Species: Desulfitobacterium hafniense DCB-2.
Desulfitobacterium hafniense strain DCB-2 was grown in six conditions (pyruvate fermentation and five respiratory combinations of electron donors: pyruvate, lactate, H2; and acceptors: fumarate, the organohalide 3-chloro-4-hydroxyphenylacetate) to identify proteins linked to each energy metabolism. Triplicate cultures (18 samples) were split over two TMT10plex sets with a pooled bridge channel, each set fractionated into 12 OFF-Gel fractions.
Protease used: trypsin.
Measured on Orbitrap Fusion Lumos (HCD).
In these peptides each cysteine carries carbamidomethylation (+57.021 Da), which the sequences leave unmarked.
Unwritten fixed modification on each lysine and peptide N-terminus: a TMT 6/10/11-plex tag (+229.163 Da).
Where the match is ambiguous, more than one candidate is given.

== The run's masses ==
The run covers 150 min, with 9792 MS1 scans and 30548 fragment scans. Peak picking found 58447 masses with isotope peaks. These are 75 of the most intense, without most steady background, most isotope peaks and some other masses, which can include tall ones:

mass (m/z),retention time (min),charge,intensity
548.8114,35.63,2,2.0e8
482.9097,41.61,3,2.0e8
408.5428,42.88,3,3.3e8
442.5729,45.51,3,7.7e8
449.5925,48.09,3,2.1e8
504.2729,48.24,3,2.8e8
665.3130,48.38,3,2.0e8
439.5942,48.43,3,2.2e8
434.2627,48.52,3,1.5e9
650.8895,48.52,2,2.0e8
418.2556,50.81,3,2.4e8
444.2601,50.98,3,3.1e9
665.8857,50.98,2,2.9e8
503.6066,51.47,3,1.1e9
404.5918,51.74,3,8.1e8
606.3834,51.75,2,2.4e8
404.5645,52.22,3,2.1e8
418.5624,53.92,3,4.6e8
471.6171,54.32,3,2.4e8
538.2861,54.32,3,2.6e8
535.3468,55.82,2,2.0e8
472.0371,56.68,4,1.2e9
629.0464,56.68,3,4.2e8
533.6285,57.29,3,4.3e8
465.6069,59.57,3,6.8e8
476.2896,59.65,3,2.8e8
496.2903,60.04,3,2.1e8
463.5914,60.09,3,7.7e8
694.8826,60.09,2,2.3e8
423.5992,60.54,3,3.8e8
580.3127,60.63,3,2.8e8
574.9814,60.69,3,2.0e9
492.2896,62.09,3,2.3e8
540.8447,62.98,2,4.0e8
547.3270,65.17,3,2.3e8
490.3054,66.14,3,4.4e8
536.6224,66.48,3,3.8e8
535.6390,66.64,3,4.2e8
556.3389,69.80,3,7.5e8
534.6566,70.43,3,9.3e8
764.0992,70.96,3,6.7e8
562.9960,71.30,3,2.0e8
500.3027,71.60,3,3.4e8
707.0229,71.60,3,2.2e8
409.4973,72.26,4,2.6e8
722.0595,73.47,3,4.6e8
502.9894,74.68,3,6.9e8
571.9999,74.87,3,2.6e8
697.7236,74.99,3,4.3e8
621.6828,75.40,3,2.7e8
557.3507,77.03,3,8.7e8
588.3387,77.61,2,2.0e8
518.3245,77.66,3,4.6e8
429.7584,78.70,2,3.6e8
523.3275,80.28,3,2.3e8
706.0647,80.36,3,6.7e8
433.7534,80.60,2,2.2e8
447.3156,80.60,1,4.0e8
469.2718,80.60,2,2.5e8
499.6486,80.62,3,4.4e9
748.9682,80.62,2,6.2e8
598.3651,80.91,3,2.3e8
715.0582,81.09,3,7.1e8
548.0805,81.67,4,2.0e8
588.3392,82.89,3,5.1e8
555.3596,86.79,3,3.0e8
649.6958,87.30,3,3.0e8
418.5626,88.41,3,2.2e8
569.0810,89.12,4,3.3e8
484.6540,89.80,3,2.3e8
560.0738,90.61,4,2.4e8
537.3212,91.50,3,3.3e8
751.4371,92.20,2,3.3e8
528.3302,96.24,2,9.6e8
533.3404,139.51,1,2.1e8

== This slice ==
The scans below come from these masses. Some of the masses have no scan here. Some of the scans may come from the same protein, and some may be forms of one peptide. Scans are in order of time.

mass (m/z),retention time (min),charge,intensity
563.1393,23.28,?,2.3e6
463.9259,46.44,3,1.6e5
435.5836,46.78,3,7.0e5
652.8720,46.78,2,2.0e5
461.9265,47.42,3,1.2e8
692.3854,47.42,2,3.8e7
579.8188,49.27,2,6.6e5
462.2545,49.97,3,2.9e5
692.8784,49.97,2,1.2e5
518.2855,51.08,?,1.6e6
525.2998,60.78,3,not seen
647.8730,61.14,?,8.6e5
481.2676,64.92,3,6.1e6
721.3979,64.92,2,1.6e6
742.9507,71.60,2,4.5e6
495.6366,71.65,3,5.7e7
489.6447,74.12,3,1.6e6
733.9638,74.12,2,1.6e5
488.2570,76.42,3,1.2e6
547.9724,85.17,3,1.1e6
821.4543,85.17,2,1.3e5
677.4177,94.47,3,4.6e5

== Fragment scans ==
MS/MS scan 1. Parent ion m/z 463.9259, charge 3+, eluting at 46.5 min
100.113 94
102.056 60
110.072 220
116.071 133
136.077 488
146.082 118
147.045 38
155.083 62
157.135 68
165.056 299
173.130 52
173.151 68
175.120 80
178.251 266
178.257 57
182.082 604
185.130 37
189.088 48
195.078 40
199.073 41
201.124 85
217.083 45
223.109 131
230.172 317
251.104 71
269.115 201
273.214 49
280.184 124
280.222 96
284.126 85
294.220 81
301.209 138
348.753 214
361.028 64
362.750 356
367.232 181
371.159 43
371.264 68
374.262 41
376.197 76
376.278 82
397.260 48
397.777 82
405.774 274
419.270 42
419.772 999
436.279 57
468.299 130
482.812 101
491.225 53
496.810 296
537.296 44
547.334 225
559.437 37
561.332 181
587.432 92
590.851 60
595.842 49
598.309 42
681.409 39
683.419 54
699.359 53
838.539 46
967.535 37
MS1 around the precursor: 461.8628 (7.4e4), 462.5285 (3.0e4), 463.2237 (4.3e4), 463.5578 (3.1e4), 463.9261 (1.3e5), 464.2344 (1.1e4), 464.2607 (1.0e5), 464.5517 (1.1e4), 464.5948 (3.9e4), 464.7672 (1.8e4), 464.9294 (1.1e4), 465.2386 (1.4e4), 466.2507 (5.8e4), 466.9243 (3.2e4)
Assignments: immonium E = 102.056, immonium H = 110.072, immonium Y = 136.077, internal-PG = 155.083, y1 = 182.082, internal-ES-CO = 189.088, internal-ES-H2O = 199.073, internal-ES = 217.083, cleaved tag = 230.172, y2-H2O = 251.104, y2 = 269.115, internal-PGE = 284.126, b1^2 = 294.220, b2^2 = 362.750, internal-PGES = 371.159, b3^2 = 419.772, b4^2 = 468.299, b5^2 = 496.810, a1 = 559.437, b6^2 = 561.332, b1 = 587.432, b7-H2O^2 = 595.842, b3 = 838.539
Proposed sequence: KHNPGESY
Certainty: secure, 99%

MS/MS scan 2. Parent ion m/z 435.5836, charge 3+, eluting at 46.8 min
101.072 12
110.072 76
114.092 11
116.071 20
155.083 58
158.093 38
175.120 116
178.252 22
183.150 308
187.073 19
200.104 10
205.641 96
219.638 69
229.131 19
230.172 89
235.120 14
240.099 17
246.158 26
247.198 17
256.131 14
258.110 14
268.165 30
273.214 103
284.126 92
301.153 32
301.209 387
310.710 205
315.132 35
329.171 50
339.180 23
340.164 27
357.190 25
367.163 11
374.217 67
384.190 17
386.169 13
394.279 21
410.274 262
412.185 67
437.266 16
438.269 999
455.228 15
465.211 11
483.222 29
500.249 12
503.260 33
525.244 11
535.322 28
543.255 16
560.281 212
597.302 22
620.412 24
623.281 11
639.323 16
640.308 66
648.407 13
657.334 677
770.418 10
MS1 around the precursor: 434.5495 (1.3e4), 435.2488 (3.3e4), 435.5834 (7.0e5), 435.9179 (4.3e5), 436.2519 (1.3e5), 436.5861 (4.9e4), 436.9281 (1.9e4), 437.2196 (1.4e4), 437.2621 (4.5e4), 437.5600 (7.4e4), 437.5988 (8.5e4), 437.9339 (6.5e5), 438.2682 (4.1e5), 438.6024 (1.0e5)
Assignments: immonium Q = 101.072, immonium H = 110.072, internal-PG = 155.083, y1-NH3 = 158.093, y1 = 175.120, internal-GE = 187.073, internal-QA = 200.104, b2^2 = 219.638, y2-NH3 = 229.131, cleaved tag = 230.172, internal-HP = 235.120, internal-EQ-H2O = 240.099, y2 = 246.158, internal-EQ = 258.110, b3^2 = 268.165, a1 = 273.214, internal-PGE = 284.126, b1 = 301.209, internal-GEQ = 315.132, y6^2 = 329.171, y3-NH3 = 357.190, y3 = 374.217, internal-GEQA = 386.169, a2 = 410.274, internal-PGEQ = 412.185, b2 = 438.269, internal-PGEQA = 483.222, y4 = 503.260, b3 = 535.322, y5-NH3 = 543.255, y5 = 560.281, a4 = 620.412, y6-H2O = 639.323, y6-NH3 = 640.308, b4 = 648.407, y6 = 657.334, y7 = 770.418
Proposed sequence: AHPIPGEQAR
Certainty: secure, 99%

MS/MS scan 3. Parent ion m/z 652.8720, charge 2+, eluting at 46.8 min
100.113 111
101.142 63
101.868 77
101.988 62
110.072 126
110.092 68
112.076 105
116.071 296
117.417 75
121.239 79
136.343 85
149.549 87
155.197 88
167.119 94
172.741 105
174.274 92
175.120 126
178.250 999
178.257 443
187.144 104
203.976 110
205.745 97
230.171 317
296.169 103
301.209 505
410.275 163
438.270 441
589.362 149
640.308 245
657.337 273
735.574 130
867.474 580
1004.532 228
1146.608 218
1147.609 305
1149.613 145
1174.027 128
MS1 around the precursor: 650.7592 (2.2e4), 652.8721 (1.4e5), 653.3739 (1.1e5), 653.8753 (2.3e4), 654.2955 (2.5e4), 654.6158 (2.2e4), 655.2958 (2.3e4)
Same neutral mass as scan 2, at another charge and at about the same time. Shared peaks include scan 2's b1, b2, y1 and y6.
Assignments: immonium H = 110.072, y1 = 175.120, cleaved tag = 230.171, b1 = 301.209, a2 = 410.275, b2 = 438.270, y6-NH3 = 640.308, y6 = 657.337, y8 = 867.474, y9 = 1004.532
Proposed sequence: AHPIPGEQAR
Certainty: probable, 90%

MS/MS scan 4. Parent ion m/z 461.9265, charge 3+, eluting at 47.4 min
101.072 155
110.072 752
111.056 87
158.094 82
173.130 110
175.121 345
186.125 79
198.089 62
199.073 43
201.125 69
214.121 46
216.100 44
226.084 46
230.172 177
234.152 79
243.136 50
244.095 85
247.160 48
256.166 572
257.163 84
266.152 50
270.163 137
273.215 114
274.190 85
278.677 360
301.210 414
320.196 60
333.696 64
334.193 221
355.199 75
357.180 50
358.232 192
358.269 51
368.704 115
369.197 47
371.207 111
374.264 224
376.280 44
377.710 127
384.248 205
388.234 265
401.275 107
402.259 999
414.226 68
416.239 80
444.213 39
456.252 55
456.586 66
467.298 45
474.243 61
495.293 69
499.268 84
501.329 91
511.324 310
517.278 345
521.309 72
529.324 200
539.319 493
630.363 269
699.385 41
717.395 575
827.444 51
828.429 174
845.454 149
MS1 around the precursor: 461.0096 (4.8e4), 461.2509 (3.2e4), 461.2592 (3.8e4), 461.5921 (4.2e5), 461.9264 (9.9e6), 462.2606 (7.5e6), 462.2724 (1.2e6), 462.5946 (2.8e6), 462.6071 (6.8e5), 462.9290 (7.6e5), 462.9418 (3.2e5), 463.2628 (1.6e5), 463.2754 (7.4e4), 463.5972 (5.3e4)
Assignments: immonium Q = 101.072, immonium H = 110.072, y1-NH3 = 158.094, internal-SL-CO = 173.130, y1 = 175.121, internal-NV-CO = 186.125, internal-QS-H2O = 198.089, internal-SL = 201.125, internal-NV = 214.121, internal-QS = 216.100, internal-EN-H2O = 226.084, cleaved tag = 230.172, internal-LE = 243.136, internal-EN = 244.095, y2-NH3 = 257.163, b3^2 = 270.163, a1 = 273.215, y2 = 274.190, b1 = 301.210, b4^2 = 334.193, internal-LEN = 357.180, b5-H2O^2 = 368.704, b5-NH3^2 = 369.197, y3-NH3 = 371.207, a2 = 374.264, b5^2 = 377.710, b2-H2O = 384.248, y3 = 388.234, b2 = 402.259, y7-H2O^2 = 414.226, internal-SLEN = 444.213, precursor-NH3^3 = 456.252, precursor-NH3^3 M+1 = 456.586, y4-H2O = 499.268, a3 = 511.324, y4 = 517.278, b3-H2O = 521.309, b3 = 539.319, y5 = 630.363, y6-H2O = 699.385, y6 = 717.395, y7-H2O = 827.444, y7-NH3 = 828.429, y7 = 845.454
Proposed sequence: ATHQSLENVR
Certainty: secure, 99%

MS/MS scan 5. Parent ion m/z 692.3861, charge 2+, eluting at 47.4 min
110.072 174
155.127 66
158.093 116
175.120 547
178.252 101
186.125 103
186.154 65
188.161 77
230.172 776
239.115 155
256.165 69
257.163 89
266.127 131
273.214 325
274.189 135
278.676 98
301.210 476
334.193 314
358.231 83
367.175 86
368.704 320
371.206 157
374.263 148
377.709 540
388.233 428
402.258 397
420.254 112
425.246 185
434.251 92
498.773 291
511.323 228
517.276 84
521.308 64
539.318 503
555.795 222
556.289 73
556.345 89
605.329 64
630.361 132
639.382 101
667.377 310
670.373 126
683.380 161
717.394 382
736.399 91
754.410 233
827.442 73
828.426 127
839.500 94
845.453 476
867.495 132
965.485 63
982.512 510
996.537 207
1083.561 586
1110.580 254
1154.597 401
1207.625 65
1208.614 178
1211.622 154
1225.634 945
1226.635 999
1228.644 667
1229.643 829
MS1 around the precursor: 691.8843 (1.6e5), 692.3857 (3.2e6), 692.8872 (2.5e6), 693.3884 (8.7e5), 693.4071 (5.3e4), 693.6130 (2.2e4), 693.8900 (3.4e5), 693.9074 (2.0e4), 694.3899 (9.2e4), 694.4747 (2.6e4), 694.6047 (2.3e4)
The same neutral mass as scan 4, in a different charge state and at about the same time. Recurring here: scan 4's b5^2, y1, y2, y3, y4, y5, y6 and y7.
Assignments: immonium H = 110.072, y1-NH3 = 158.093, y1 = 175.120, cleaved tag = 230.172, internal-TH = 239.115, y2-NH3 = 257.163, internal-HQ = 266.127, a1 = 273.214, y2 = 274.189, b1 = 301.210, internal-THQ = 367.175, b5-H2O^2 = 368.704, y3-NH3 = 371.206, a2 = 374.263, b5^2 = 377.709, y3 = 388.233, b2 = 402.258, b6-H2O^2 = 425.246, b6^2 = 434.251, b7^2 = 498.773, a3 = 511.323, y4 = 517.276, b3-H2O = 521.308, b3 = 539.318, b8^2 = 555.795, b9^2 = 605.329, y5 = 630.361, a4 = 639.382, b4 = 667.377, precursor-H2O^2 = 683.380, y6 = 717.394, b5-H2O = 736.399, b5 = 754.410, y7-H2O = 827.442, y7-NH3 = 828.426, a6 = 839.500, y7 = 845.453, b6 = 867.495, y8-NH3 = 965.485, y8 = 982.512, b7 = 996.537, y9 = 1083.561, b8 = 1110.580
Proposed sequence: ATHQSLENVR
Certainty: secure, 99%

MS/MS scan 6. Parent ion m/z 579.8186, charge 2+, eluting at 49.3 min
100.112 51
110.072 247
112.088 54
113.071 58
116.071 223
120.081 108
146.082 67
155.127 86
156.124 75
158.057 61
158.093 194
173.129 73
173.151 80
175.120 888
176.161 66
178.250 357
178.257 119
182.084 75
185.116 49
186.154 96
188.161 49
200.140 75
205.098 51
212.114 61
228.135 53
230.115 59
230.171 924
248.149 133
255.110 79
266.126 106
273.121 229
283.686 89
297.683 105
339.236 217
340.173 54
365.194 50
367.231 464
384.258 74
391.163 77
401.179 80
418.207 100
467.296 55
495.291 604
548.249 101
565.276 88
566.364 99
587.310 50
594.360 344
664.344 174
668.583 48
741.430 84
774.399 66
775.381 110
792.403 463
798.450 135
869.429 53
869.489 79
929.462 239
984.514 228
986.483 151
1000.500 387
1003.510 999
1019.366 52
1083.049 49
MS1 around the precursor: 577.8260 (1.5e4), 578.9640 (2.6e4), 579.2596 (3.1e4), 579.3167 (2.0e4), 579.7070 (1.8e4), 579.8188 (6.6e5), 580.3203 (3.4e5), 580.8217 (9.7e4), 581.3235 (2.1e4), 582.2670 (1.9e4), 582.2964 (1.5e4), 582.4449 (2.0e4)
Assignments: immonium H = 110.072, immonium R-NH3 = 112.088, immonium F = 120.081, y1-NH3 = 158.093, y1 = 175.120, internal-QV-CO = 200.140, internal-FG = 205.098, internal-QV = 228.135, cleaved tag = 230.171, y2-NH3 = 273.121, a1 = 339.236, b1 = 367.231, internal-FGAD = 391.163, y4-NH3 = 401.179, y4 = 418.207, a2 = 467.296, b2 = 495.291, y5-NH3 = 548.249, y5 = 565.276, a3 = 566.364, b3 = 594.360, y6 = 664.344, b4 = 741.430, y7-H2O = 774.399, y7-NH3 = 775.381, y7 = 792.403, b5 = 798.450, b6 = 869.489, b7 = 984.514
Proposed sequence: HQVFGADR
Certainty: secure, 99%

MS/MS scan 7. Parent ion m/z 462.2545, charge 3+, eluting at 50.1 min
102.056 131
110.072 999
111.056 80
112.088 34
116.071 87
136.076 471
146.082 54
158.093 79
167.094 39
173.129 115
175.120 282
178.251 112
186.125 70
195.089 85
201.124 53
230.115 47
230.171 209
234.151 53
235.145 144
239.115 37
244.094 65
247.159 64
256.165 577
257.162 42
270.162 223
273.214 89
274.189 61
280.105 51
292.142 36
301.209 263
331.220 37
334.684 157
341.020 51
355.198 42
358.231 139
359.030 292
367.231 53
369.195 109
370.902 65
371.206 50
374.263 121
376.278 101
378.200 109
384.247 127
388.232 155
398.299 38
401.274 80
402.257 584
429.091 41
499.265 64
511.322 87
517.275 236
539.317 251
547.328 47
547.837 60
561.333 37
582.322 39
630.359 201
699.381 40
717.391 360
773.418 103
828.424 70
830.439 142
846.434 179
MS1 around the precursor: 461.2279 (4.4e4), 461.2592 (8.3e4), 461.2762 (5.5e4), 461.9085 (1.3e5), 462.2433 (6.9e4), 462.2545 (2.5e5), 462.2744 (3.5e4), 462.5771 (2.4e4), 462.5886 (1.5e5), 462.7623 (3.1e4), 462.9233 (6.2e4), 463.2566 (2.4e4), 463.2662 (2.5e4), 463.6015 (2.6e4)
Relative to scan 4, the neutral mass is about 0.98 Da heavier. Recurring here: scan 4's b3, b3^2, y1, y2, y3, y4, y5 and y6. Moved by the same mass, divided by the ion's charge: that scan's b4^2 to 334.684, b5^2 to 378.200, y7 to 846.434.
Assignments: immonium E = 102.056, immonium H = 110.072, immonium R-NH3 = 112.088, y1-NH3 = 158.093, internal-SL-CO = 173.129, y1 = 175.120, internal-SL = 201.124, cleaved tag = 230.171, internal-TH = 239.115, internal-EN = 244.094, y2-NH3 = 257.162, b3^2 = 270.162, a1 = 273.214, y2 = 274.189, b1 = 301.209, b4^2 = 334.684, b5-H2O^2 = 369.195, y3-NH3 = 371.206, a2 = 374.263, b5^2 = 378.200, b2-H2O = 384.247, y3 = 388.232, b2 = 402.257, b7^2 = 499.265, a3 = 511.322, y4 = 517.275, b3 = 539.317, y5 = 630.359, y6-H2O = 699.381, y6 = 717.391, y7-H2O = 828.424, y7 = 846.434
Proposed sequence: ATHQ(deam)SLENVR
Certainty: secure, 99%

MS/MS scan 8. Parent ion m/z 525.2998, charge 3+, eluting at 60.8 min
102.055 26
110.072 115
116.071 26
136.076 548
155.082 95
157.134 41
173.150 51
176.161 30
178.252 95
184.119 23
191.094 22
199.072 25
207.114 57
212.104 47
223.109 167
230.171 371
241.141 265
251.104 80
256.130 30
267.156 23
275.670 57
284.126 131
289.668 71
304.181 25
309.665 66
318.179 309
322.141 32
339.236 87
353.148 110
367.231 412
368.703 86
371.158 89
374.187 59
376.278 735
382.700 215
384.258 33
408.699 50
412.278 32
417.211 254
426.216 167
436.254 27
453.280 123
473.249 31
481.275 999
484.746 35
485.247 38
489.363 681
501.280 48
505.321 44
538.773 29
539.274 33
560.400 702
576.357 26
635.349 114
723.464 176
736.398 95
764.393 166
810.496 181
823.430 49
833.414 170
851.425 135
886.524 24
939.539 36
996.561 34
Assignments: immonium E = 102.055, immonium H = 110.072, immonium Y = 136.076, internal-PG = 155.082, b1^2 = 184.119, internal-NP = 212.104, internal-SY-CO = 223.109, cleaved tag = 230.171, b2^2 = 241.141, internal-SY = 251.104, internal-PGE = 284.126, b3^2 = 289.668, b4-NH3^2 = 309.665, b4^2 = 318.179, internal-SYA = 322.141, a1 = 339.236, b1 = 367.231, internal-PGES = 371.158, b5-NH3^2 = 374.187, y1 = 376.278, b5^2 = 382.700, b6-H2O^2 = 417.211, b6^2 = 426.216, a2 = 453.280, b2 = 481.275, y2 = 489.363, y3 = 560.400, b4 = 635.349, y4 = 723.464, a5 = 736.398, b5 = 764.393, y5 = 810.496, a6 = 823.430, b6-H2O = 833.414, b6 = 851.425, y6 = 939.539, y7 = 996.561
Proposed sequence: HNPGESYALK
Certainty: secure, 99%

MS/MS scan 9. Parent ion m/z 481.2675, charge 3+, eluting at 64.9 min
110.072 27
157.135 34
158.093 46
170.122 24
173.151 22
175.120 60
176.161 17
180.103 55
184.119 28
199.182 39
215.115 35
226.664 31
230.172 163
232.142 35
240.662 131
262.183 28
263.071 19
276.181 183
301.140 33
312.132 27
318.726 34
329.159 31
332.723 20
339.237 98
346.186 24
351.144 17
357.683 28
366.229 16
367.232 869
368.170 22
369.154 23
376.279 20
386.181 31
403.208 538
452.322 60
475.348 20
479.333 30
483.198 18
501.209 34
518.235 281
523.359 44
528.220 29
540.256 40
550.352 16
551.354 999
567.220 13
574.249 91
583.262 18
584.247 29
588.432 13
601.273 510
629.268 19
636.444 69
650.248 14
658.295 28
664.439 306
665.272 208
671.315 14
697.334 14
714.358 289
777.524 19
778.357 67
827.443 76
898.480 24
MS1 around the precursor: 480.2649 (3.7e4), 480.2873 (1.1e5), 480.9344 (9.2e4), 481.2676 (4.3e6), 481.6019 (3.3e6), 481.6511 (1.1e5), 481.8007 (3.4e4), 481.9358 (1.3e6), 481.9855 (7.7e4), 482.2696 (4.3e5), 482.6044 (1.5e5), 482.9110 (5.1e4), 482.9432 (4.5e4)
Assignments: immonium H = 110.072, y1-NH3 = 158.093, y1 = 175.120, b1^2 = 184.119, y2-NH3 = 215.115, cleaved tag = 230.172, y2 = 232.142, b2^2 = 240.662, internal-M(ox)D = 263.071, b3^2 = 276.181, y3-NH3 = 329.159, b4^2 = 332.723, a1 = 339.237, y3 = 346.186, b1 = 367.232, y4-NH3 = 386.181, y4 = 403.208, a2 = 452.322, y5-NH3 = 501.209, y5 = 518.235, a3 = 523.359, b3 = 551.354, y6-CH4SO = 601.273, a4 = 636.444, b4 = 664.439, y6 = 665.272, y7-CH4SO = 714.358, b5 = 777.524, y7 = 778.357, y8-CH4SO = 827.443, y9-CH4SO = 898.480
Proposed sequence: HIAIIM(ox)DGNGR
Certainty: secure, 99%

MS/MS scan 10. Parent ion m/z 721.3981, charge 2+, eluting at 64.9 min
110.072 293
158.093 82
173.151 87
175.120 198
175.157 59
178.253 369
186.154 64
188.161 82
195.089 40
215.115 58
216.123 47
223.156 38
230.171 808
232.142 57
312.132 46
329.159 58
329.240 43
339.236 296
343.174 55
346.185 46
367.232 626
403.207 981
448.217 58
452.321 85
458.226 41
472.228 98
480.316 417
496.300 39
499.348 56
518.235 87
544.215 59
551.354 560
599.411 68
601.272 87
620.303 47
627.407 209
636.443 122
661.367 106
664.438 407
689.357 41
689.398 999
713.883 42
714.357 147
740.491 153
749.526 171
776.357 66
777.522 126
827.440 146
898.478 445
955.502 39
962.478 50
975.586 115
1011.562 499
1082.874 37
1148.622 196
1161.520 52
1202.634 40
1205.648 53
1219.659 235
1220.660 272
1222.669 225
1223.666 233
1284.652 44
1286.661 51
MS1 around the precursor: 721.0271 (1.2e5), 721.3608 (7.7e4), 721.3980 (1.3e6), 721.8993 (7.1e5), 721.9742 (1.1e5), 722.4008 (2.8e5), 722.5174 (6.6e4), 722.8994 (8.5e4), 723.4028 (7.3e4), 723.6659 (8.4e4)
Same neutral mass as scan 9, in a different charge state and at about the same time. Shared peaks include that scan's b3, b4, b5, y1, y2, y3, y4 and y5.
Assignments: immonium H = 110.072, y1-NH3 = 158.093, y1 = 175.120, y2-NH3 = 215.115, cleaved tag = 230.171, y2 = 232.142, y3-NH3 = 329.159, a1 = 339.236, y3 = 346.185, b1 = 367.232, y4 = 403.207, a2 = 452.321, b2 = 480.316, y5 = 518.235, b3 = 551.354, y6-CH4SO = 601.272, a4 = 636.443, b4 = 664.438, precursor-CH4SO^2 = 689.398, y7-CH4SO = 714.357, a5 = 749.526, b5 = 777.522, y8-CH4SO = 827.440, y9-CH4SO = 898.478, y9 = 962.478, b7-CH4SO = 975.586, y10-CH4SO = 1011.562
Proposed sequence: HIAIIM(ox)DGNGR
Certainty: secure, 99%

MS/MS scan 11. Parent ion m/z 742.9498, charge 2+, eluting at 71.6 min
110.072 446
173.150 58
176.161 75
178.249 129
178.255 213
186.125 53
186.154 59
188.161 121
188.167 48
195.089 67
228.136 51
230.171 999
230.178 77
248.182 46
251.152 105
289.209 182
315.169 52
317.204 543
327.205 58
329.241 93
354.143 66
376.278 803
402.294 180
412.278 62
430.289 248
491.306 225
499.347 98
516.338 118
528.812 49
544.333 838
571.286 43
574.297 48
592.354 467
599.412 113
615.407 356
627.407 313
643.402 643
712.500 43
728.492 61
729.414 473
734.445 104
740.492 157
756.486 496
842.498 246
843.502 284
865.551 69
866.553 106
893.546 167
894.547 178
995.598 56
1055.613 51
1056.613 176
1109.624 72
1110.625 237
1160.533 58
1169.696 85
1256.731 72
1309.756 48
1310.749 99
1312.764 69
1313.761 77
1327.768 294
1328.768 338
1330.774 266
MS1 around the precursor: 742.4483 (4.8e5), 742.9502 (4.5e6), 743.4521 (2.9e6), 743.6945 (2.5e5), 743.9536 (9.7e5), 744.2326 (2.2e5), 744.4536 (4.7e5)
Assignments: immonium H = 110.072, internal-IN = 228.136, cleaved tag = 230.171, internal-LH = 251.152, a1 = 289.209, b1 = 317.204, internal-INV = 327.205, internal-HTD = 354.143, y1 = 376.278, a2 = 402.294, b2-H2O = 412.278, b2 = 430.289, y2 = 491.306, a3 = 516.338, b3 = 544.333, y3 = 592.354, a4 = 615.407, b4 = 643.402, a5 = 728.492, y4 = 729.414, b5 = 756.486, y5 = 842.498, a6 = 865.551, b6 = 893.546, b6 M+1 = 894.547, y7 = 1055.613, b8 = 1109.624
Proposed sequence: SINVLHTDK
Certainty: secure, 99%

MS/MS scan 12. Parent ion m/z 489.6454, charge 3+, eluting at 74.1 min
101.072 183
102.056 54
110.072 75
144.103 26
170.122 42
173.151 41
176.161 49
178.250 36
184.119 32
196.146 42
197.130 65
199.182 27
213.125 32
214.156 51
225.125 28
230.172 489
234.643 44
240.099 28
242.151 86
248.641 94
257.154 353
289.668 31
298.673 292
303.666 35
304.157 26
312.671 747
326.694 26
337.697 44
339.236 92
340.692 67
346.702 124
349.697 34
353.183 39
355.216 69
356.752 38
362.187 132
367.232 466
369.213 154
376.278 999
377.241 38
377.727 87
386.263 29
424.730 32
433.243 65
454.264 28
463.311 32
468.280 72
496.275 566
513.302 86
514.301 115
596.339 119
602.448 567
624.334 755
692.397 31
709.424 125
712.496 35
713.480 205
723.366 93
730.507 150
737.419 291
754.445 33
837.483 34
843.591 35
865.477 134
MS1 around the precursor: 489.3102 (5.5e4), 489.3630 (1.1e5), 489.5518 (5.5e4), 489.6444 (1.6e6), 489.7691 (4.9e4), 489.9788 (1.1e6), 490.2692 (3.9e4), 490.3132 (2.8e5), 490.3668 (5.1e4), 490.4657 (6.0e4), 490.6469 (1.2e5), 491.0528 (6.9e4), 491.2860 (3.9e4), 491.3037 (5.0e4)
Assignments: immonium Q = 101.072, immonium E = 102.056, immonium H = 110.072, b1^2 = 184.119, internal-QL-CO = 214.156, cleaved tag = 230.172, internal-QL = 242.151, b2^2 = 248.641, b3-H2O^2 = 303.666, b3-NH3^2 = 304.157, b3^2 = 312.671, a1 = 339.236, b1 = 367.232, b4^2 = 369.213, y1 = 376.278, b5-NH3^2 = 424.730, b5^2 = 433.243, a2 = 468.280, b2 = 496.275, a3 = 596.339, y3 = 602.448, b3 = 624.334, a4 = 709.424, y4-H2O = 712.496, y4-NH3 = 713.480, y4 = 730.507, b4 = 737.419, a5 = 837.483, y5 = 843.591, b5 = 865.477
Proposed sequence: HEQLQLIK
Certainty: secure, 99%

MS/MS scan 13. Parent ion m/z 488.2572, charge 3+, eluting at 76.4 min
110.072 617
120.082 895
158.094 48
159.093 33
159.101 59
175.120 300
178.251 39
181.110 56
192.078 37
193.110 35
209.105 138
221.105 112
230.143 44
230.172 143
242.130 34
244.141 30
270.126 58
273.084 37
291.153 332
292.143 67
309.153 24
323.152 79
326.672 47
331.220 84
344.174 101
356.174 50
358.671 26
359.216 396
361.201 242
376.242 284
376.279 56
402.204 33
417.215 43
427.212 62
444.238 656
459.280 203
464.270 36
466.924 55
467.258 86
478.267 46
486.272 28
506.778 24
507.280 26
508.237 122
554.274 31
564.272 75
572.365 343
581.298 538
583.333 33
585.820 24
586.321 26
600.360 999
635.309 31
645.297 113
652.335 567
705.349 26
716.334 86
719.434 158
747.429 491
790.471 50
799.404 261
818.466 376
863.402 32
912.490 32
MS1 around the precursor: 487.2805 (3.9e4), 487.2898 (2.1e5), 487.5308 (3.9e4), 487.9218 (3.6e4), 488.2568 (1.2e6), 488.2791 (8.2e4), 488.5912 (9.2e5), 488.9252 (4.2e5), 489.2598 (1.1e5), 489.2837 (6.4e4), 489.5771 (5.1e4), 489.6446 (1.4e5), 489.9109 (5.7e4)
Assignments: immonium H = 110.072, immonium F = 120.082, y1-NH3 = 158.094, immonium W = 159.093, y1 = 175.120, internal-AH-CO = 181.110, internal-AH = 209.105, cleaved tag = 230.172, y4-CH4SO^2 = 291.153, y4^2 = 323.152, y5-CH4SO^2 = 326.672, a1 = 331.220, y2-NH3 = 344.174, internal-FAH = 356.174, y5^2 = 358.671, b1 = 359.216, y2 = 361.201, y3-CH4SO = 444.238, a2 = 459.280, precursor-CH4SO^3 = 466.924, precursor-CH4SO^3 M+1 = 467.258, b6^2 = 478.267, y3 = 508.237, a3 = 572.365, y4-CH4SO = 581.298, b3-NH3 = 583.333, b3 = 600.360, y4 = 645.297, y5-CH4SO = 652.335, y5 = 716.334, a4 = 719.434, b4 = 747.429, a5 = 790.471, y6-CH4SO = 799.404, b5 = 818.466, y6 = 863.402, y7-CH4SO = 912.490
Proposed sequence: EQLFAHM(ox)WR
Certainty: secure, 99%

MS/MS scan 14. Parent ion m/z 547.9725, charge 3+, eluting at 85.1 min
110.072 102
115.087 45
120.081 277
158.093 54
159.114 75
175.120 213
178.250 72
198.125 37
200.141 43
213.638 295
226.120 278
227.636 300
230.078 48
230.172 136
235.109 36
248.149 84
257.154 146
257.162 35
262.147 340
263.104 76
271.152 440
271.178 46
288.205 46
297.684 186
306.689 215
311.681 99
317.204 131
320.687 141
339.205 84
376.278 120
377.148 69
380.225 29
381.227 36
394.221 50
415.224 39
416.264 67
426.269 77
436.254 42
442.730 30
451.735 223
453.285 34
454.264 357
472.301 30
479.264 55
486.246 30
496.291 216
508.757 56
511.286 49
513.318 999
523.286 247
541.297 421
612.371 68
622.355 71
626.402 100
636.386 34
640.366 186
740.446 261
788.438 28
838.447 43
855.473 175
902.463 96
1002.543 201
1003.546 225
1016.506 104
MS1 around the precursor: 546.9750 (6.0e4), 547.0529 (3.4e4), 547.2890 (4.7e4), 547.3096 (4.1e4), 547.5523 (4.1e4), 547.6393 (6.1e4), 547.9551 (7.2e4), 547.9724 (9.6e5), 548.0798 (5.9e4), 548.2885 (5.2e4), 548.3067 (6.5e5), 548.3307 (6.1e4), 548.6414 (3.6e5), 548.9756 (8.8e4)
Assignments: immonium H = 110.072, immonium F = 120.081, y1-NH3 = 158.093, y1 = 175.120, internal-PQ-CO = 198.125, internal-PQ = 226.120, b2^2 = 227.636, internal-DN = 230.078, cleaved tag = 230.172, internal-FD-CO = 235.109, y4^2 = 257.162, b3-H2O^2 = 262.147, internal-FD = 263.104, b3^2 = 271.152, y2-NH3 = 271.178, y2 = 288.205, b4-H2O^2 = 311.681, b1 = 317.204, b4^2 = 320.687, internal-IPQ = 339.205, internal-FDN = 377.148, b5^2 = 394.221, y3 = 416.264, a2 = 426.269, b2-H2O = 436.254, b6-H2O^2 = 442.730, b6^2 = 451.735, b2 = 454.264, y4-NH3 = 496.291, b7^2 = 508.757, y4 = 513.318, b3-H2O = 523.286, b3 = 541.297, a4 = 612.371, b4-H2O = 622.355, y5 = 626.402, b4 = 640.366, y6 = 740.446, y7-NH3 = 838.447, y7 = 855.473, b6 = 902.463, y8 = 1002.543, y8 M+1 = 1003.546, b7 = 1016.506
Proposed sequence: SHSVFDNIPQLR
Certainty: secure, 99%

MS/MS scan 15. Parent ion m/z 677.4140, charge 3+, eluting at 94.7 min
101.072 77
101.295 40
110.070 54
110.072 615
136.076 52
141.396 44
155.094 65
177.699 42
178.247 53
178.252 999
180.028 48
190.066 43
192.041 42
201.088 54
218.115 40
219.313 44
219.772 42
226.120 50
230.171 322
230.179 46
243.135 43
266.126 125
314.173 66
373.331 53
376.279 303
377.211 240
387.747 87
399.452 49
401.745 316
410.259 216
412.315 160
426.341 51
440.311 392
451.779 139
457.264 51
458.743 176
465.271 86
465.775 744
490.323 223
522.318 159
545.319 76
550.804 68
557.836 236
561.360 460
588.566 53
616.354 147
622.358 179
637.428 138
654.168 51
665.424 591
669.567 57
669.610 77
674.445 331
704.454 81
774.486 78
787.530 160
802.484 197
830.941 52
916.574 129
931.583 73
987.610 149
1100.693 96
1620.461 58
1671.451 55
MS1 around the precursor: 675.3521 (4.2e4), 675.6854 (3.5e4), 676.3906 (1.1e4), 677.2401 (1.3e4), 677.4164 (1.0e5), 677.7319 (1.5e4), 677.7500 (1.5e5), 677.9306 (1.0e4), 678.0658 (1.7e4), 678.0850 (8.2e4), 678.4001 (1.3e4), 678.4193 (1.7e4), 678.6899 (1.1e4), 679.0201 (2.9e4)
Assignments: immonium Q = 101.072, immonium H = 110.072, internal-AE = 201.088, internal-PQ = 226.120, cleaved tag = 230.171, internal-EI = 243.135, internal-QH = 266.126, internal-LAE = 314.173, y1 = 376.279, b5^2 = 401.745, a2 = 412.315, b2 = 440.311, b6-NH3^2 = 457.264, b6^2 = 465.775, y2 = 490.323, b7^2 = 522.318, b8^2 = 557.836, y3 = 561.360, b9^2 = 622.358, a4 = 637.428, b4 = 665.424, y4 = 674.445, a5 = 774.486, y5 = 787.530, b5 = 802.484, y6 = 916.574, y7 = 987.610, y8 = 1100.693
Proposed sequence: PIPQHQLAEIIANK
Certainty: secure, 99%

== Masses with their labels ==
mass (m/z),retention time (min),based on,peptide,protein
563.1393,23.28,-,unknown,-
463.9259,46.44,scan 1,KHNPGESY,Diguanylate cyclase/phosphodiesterase with PAS/PAC sensor(S) (B8FWP7)
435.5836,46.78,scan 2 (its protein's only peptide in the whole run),AHPIPGEQAR,DUF4130 domain-containing protein (B8FR23) (rests on one peptide)
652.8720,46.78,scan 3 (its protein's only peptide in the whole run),AHPIPGEQAR,DUF4130 domain-containing protein (B8FR23) (rests on one peptide)
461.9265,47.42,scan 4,ATHQSLENVR,Endoribonuclease L-PSP (B8G261)
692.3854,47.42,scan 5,ATHQSLENVR,Endoribonuclease L-PSP (B8G261)
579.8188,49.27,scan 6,HQVFGADR,Molybdopterin oxidoreductase (B8FXU4)
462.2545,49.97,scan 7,ATHQ(deam)SLENVR,Endoribonuclease L-PSP (B8G261)
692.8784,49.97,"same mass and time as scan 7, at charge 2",ATHQ(deam)SLENVR,Endoribonuclease L-PSP (B8G261)
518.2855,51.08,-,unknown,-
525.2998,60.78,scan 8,HNPGESYALK,Diguanylate cyclase/phosphodiesterase with PAS/PAC sensor(S) (B8FWP7)
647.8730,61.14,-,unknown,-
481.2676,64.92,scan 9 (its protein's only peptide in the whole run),HIAIIM(ox)DGNGR,Isoprenyl transferase (B8FRG1) (rests on one peptide)
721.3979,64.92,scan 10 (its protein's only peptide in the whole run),HIAIIM(ox)DGNGR,Isoprenyl transferase (B8FRG1) (rests on one peptide)
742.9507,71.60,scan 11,SINVLHTDK,Endoribonuclease L-PSP (B8G261)
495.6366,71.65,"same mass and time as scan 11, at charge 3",SINVLHTDK,Endoribonuclease L-PSP (B8G261)
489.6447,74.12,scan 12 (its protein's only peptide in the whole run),HEQLQLIK,"Transcriptional regulator, ArsR family (B8FS28) (rests on one peptide)"
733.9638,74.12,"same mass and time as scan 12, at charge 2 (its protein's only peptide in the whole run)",HEQLQLIK,"Transcriptional regulator, ArsR family (B8FS28) (rests on one peptide)"
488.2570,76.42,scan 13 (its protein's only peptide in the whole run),EQLFAHM(ox)WR,Stage 0 sporulation protein A homolog (B8G223) (rests on one peptide)
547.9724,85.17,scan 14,SHSVFDNIPQLR,Molybdopterin oxidoreductase (B8FXU4)
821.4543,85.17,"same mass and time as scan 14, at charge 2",SHSVFDNIPQLR,Molybdopterin oxidoreductase (B8FXU4)
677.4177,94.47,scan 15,PIPQHQLAEIIANK,Diguanylate cyclase/phosphodiesterase with PAS/PAC sensor(S) (B8FWP7)

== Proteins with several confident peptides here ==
- Scans 1, 8 and 15: 3 peptides of Diguanylate cyclase/phosphodiesterase with PAS/PAC sensor(S) (Dhaf_4544, B8FWP7). These scans cover residues 19-29 and 570-583 of its 596 residues.
- Scans 4, 5, 7 and 11: 2 peptides of Endoribonuclease L-PSP (Dhaf_1323, B8G261). These scans cover residues 2-10 and 50-59 of its 126 residues.
- Scans 6 and 14: 2 peptides of Molybdopterin oxidoreductase (Dhaf_4699, B8FXU4). These scans cover residues 108-115 and 744-755 of its 869 residues.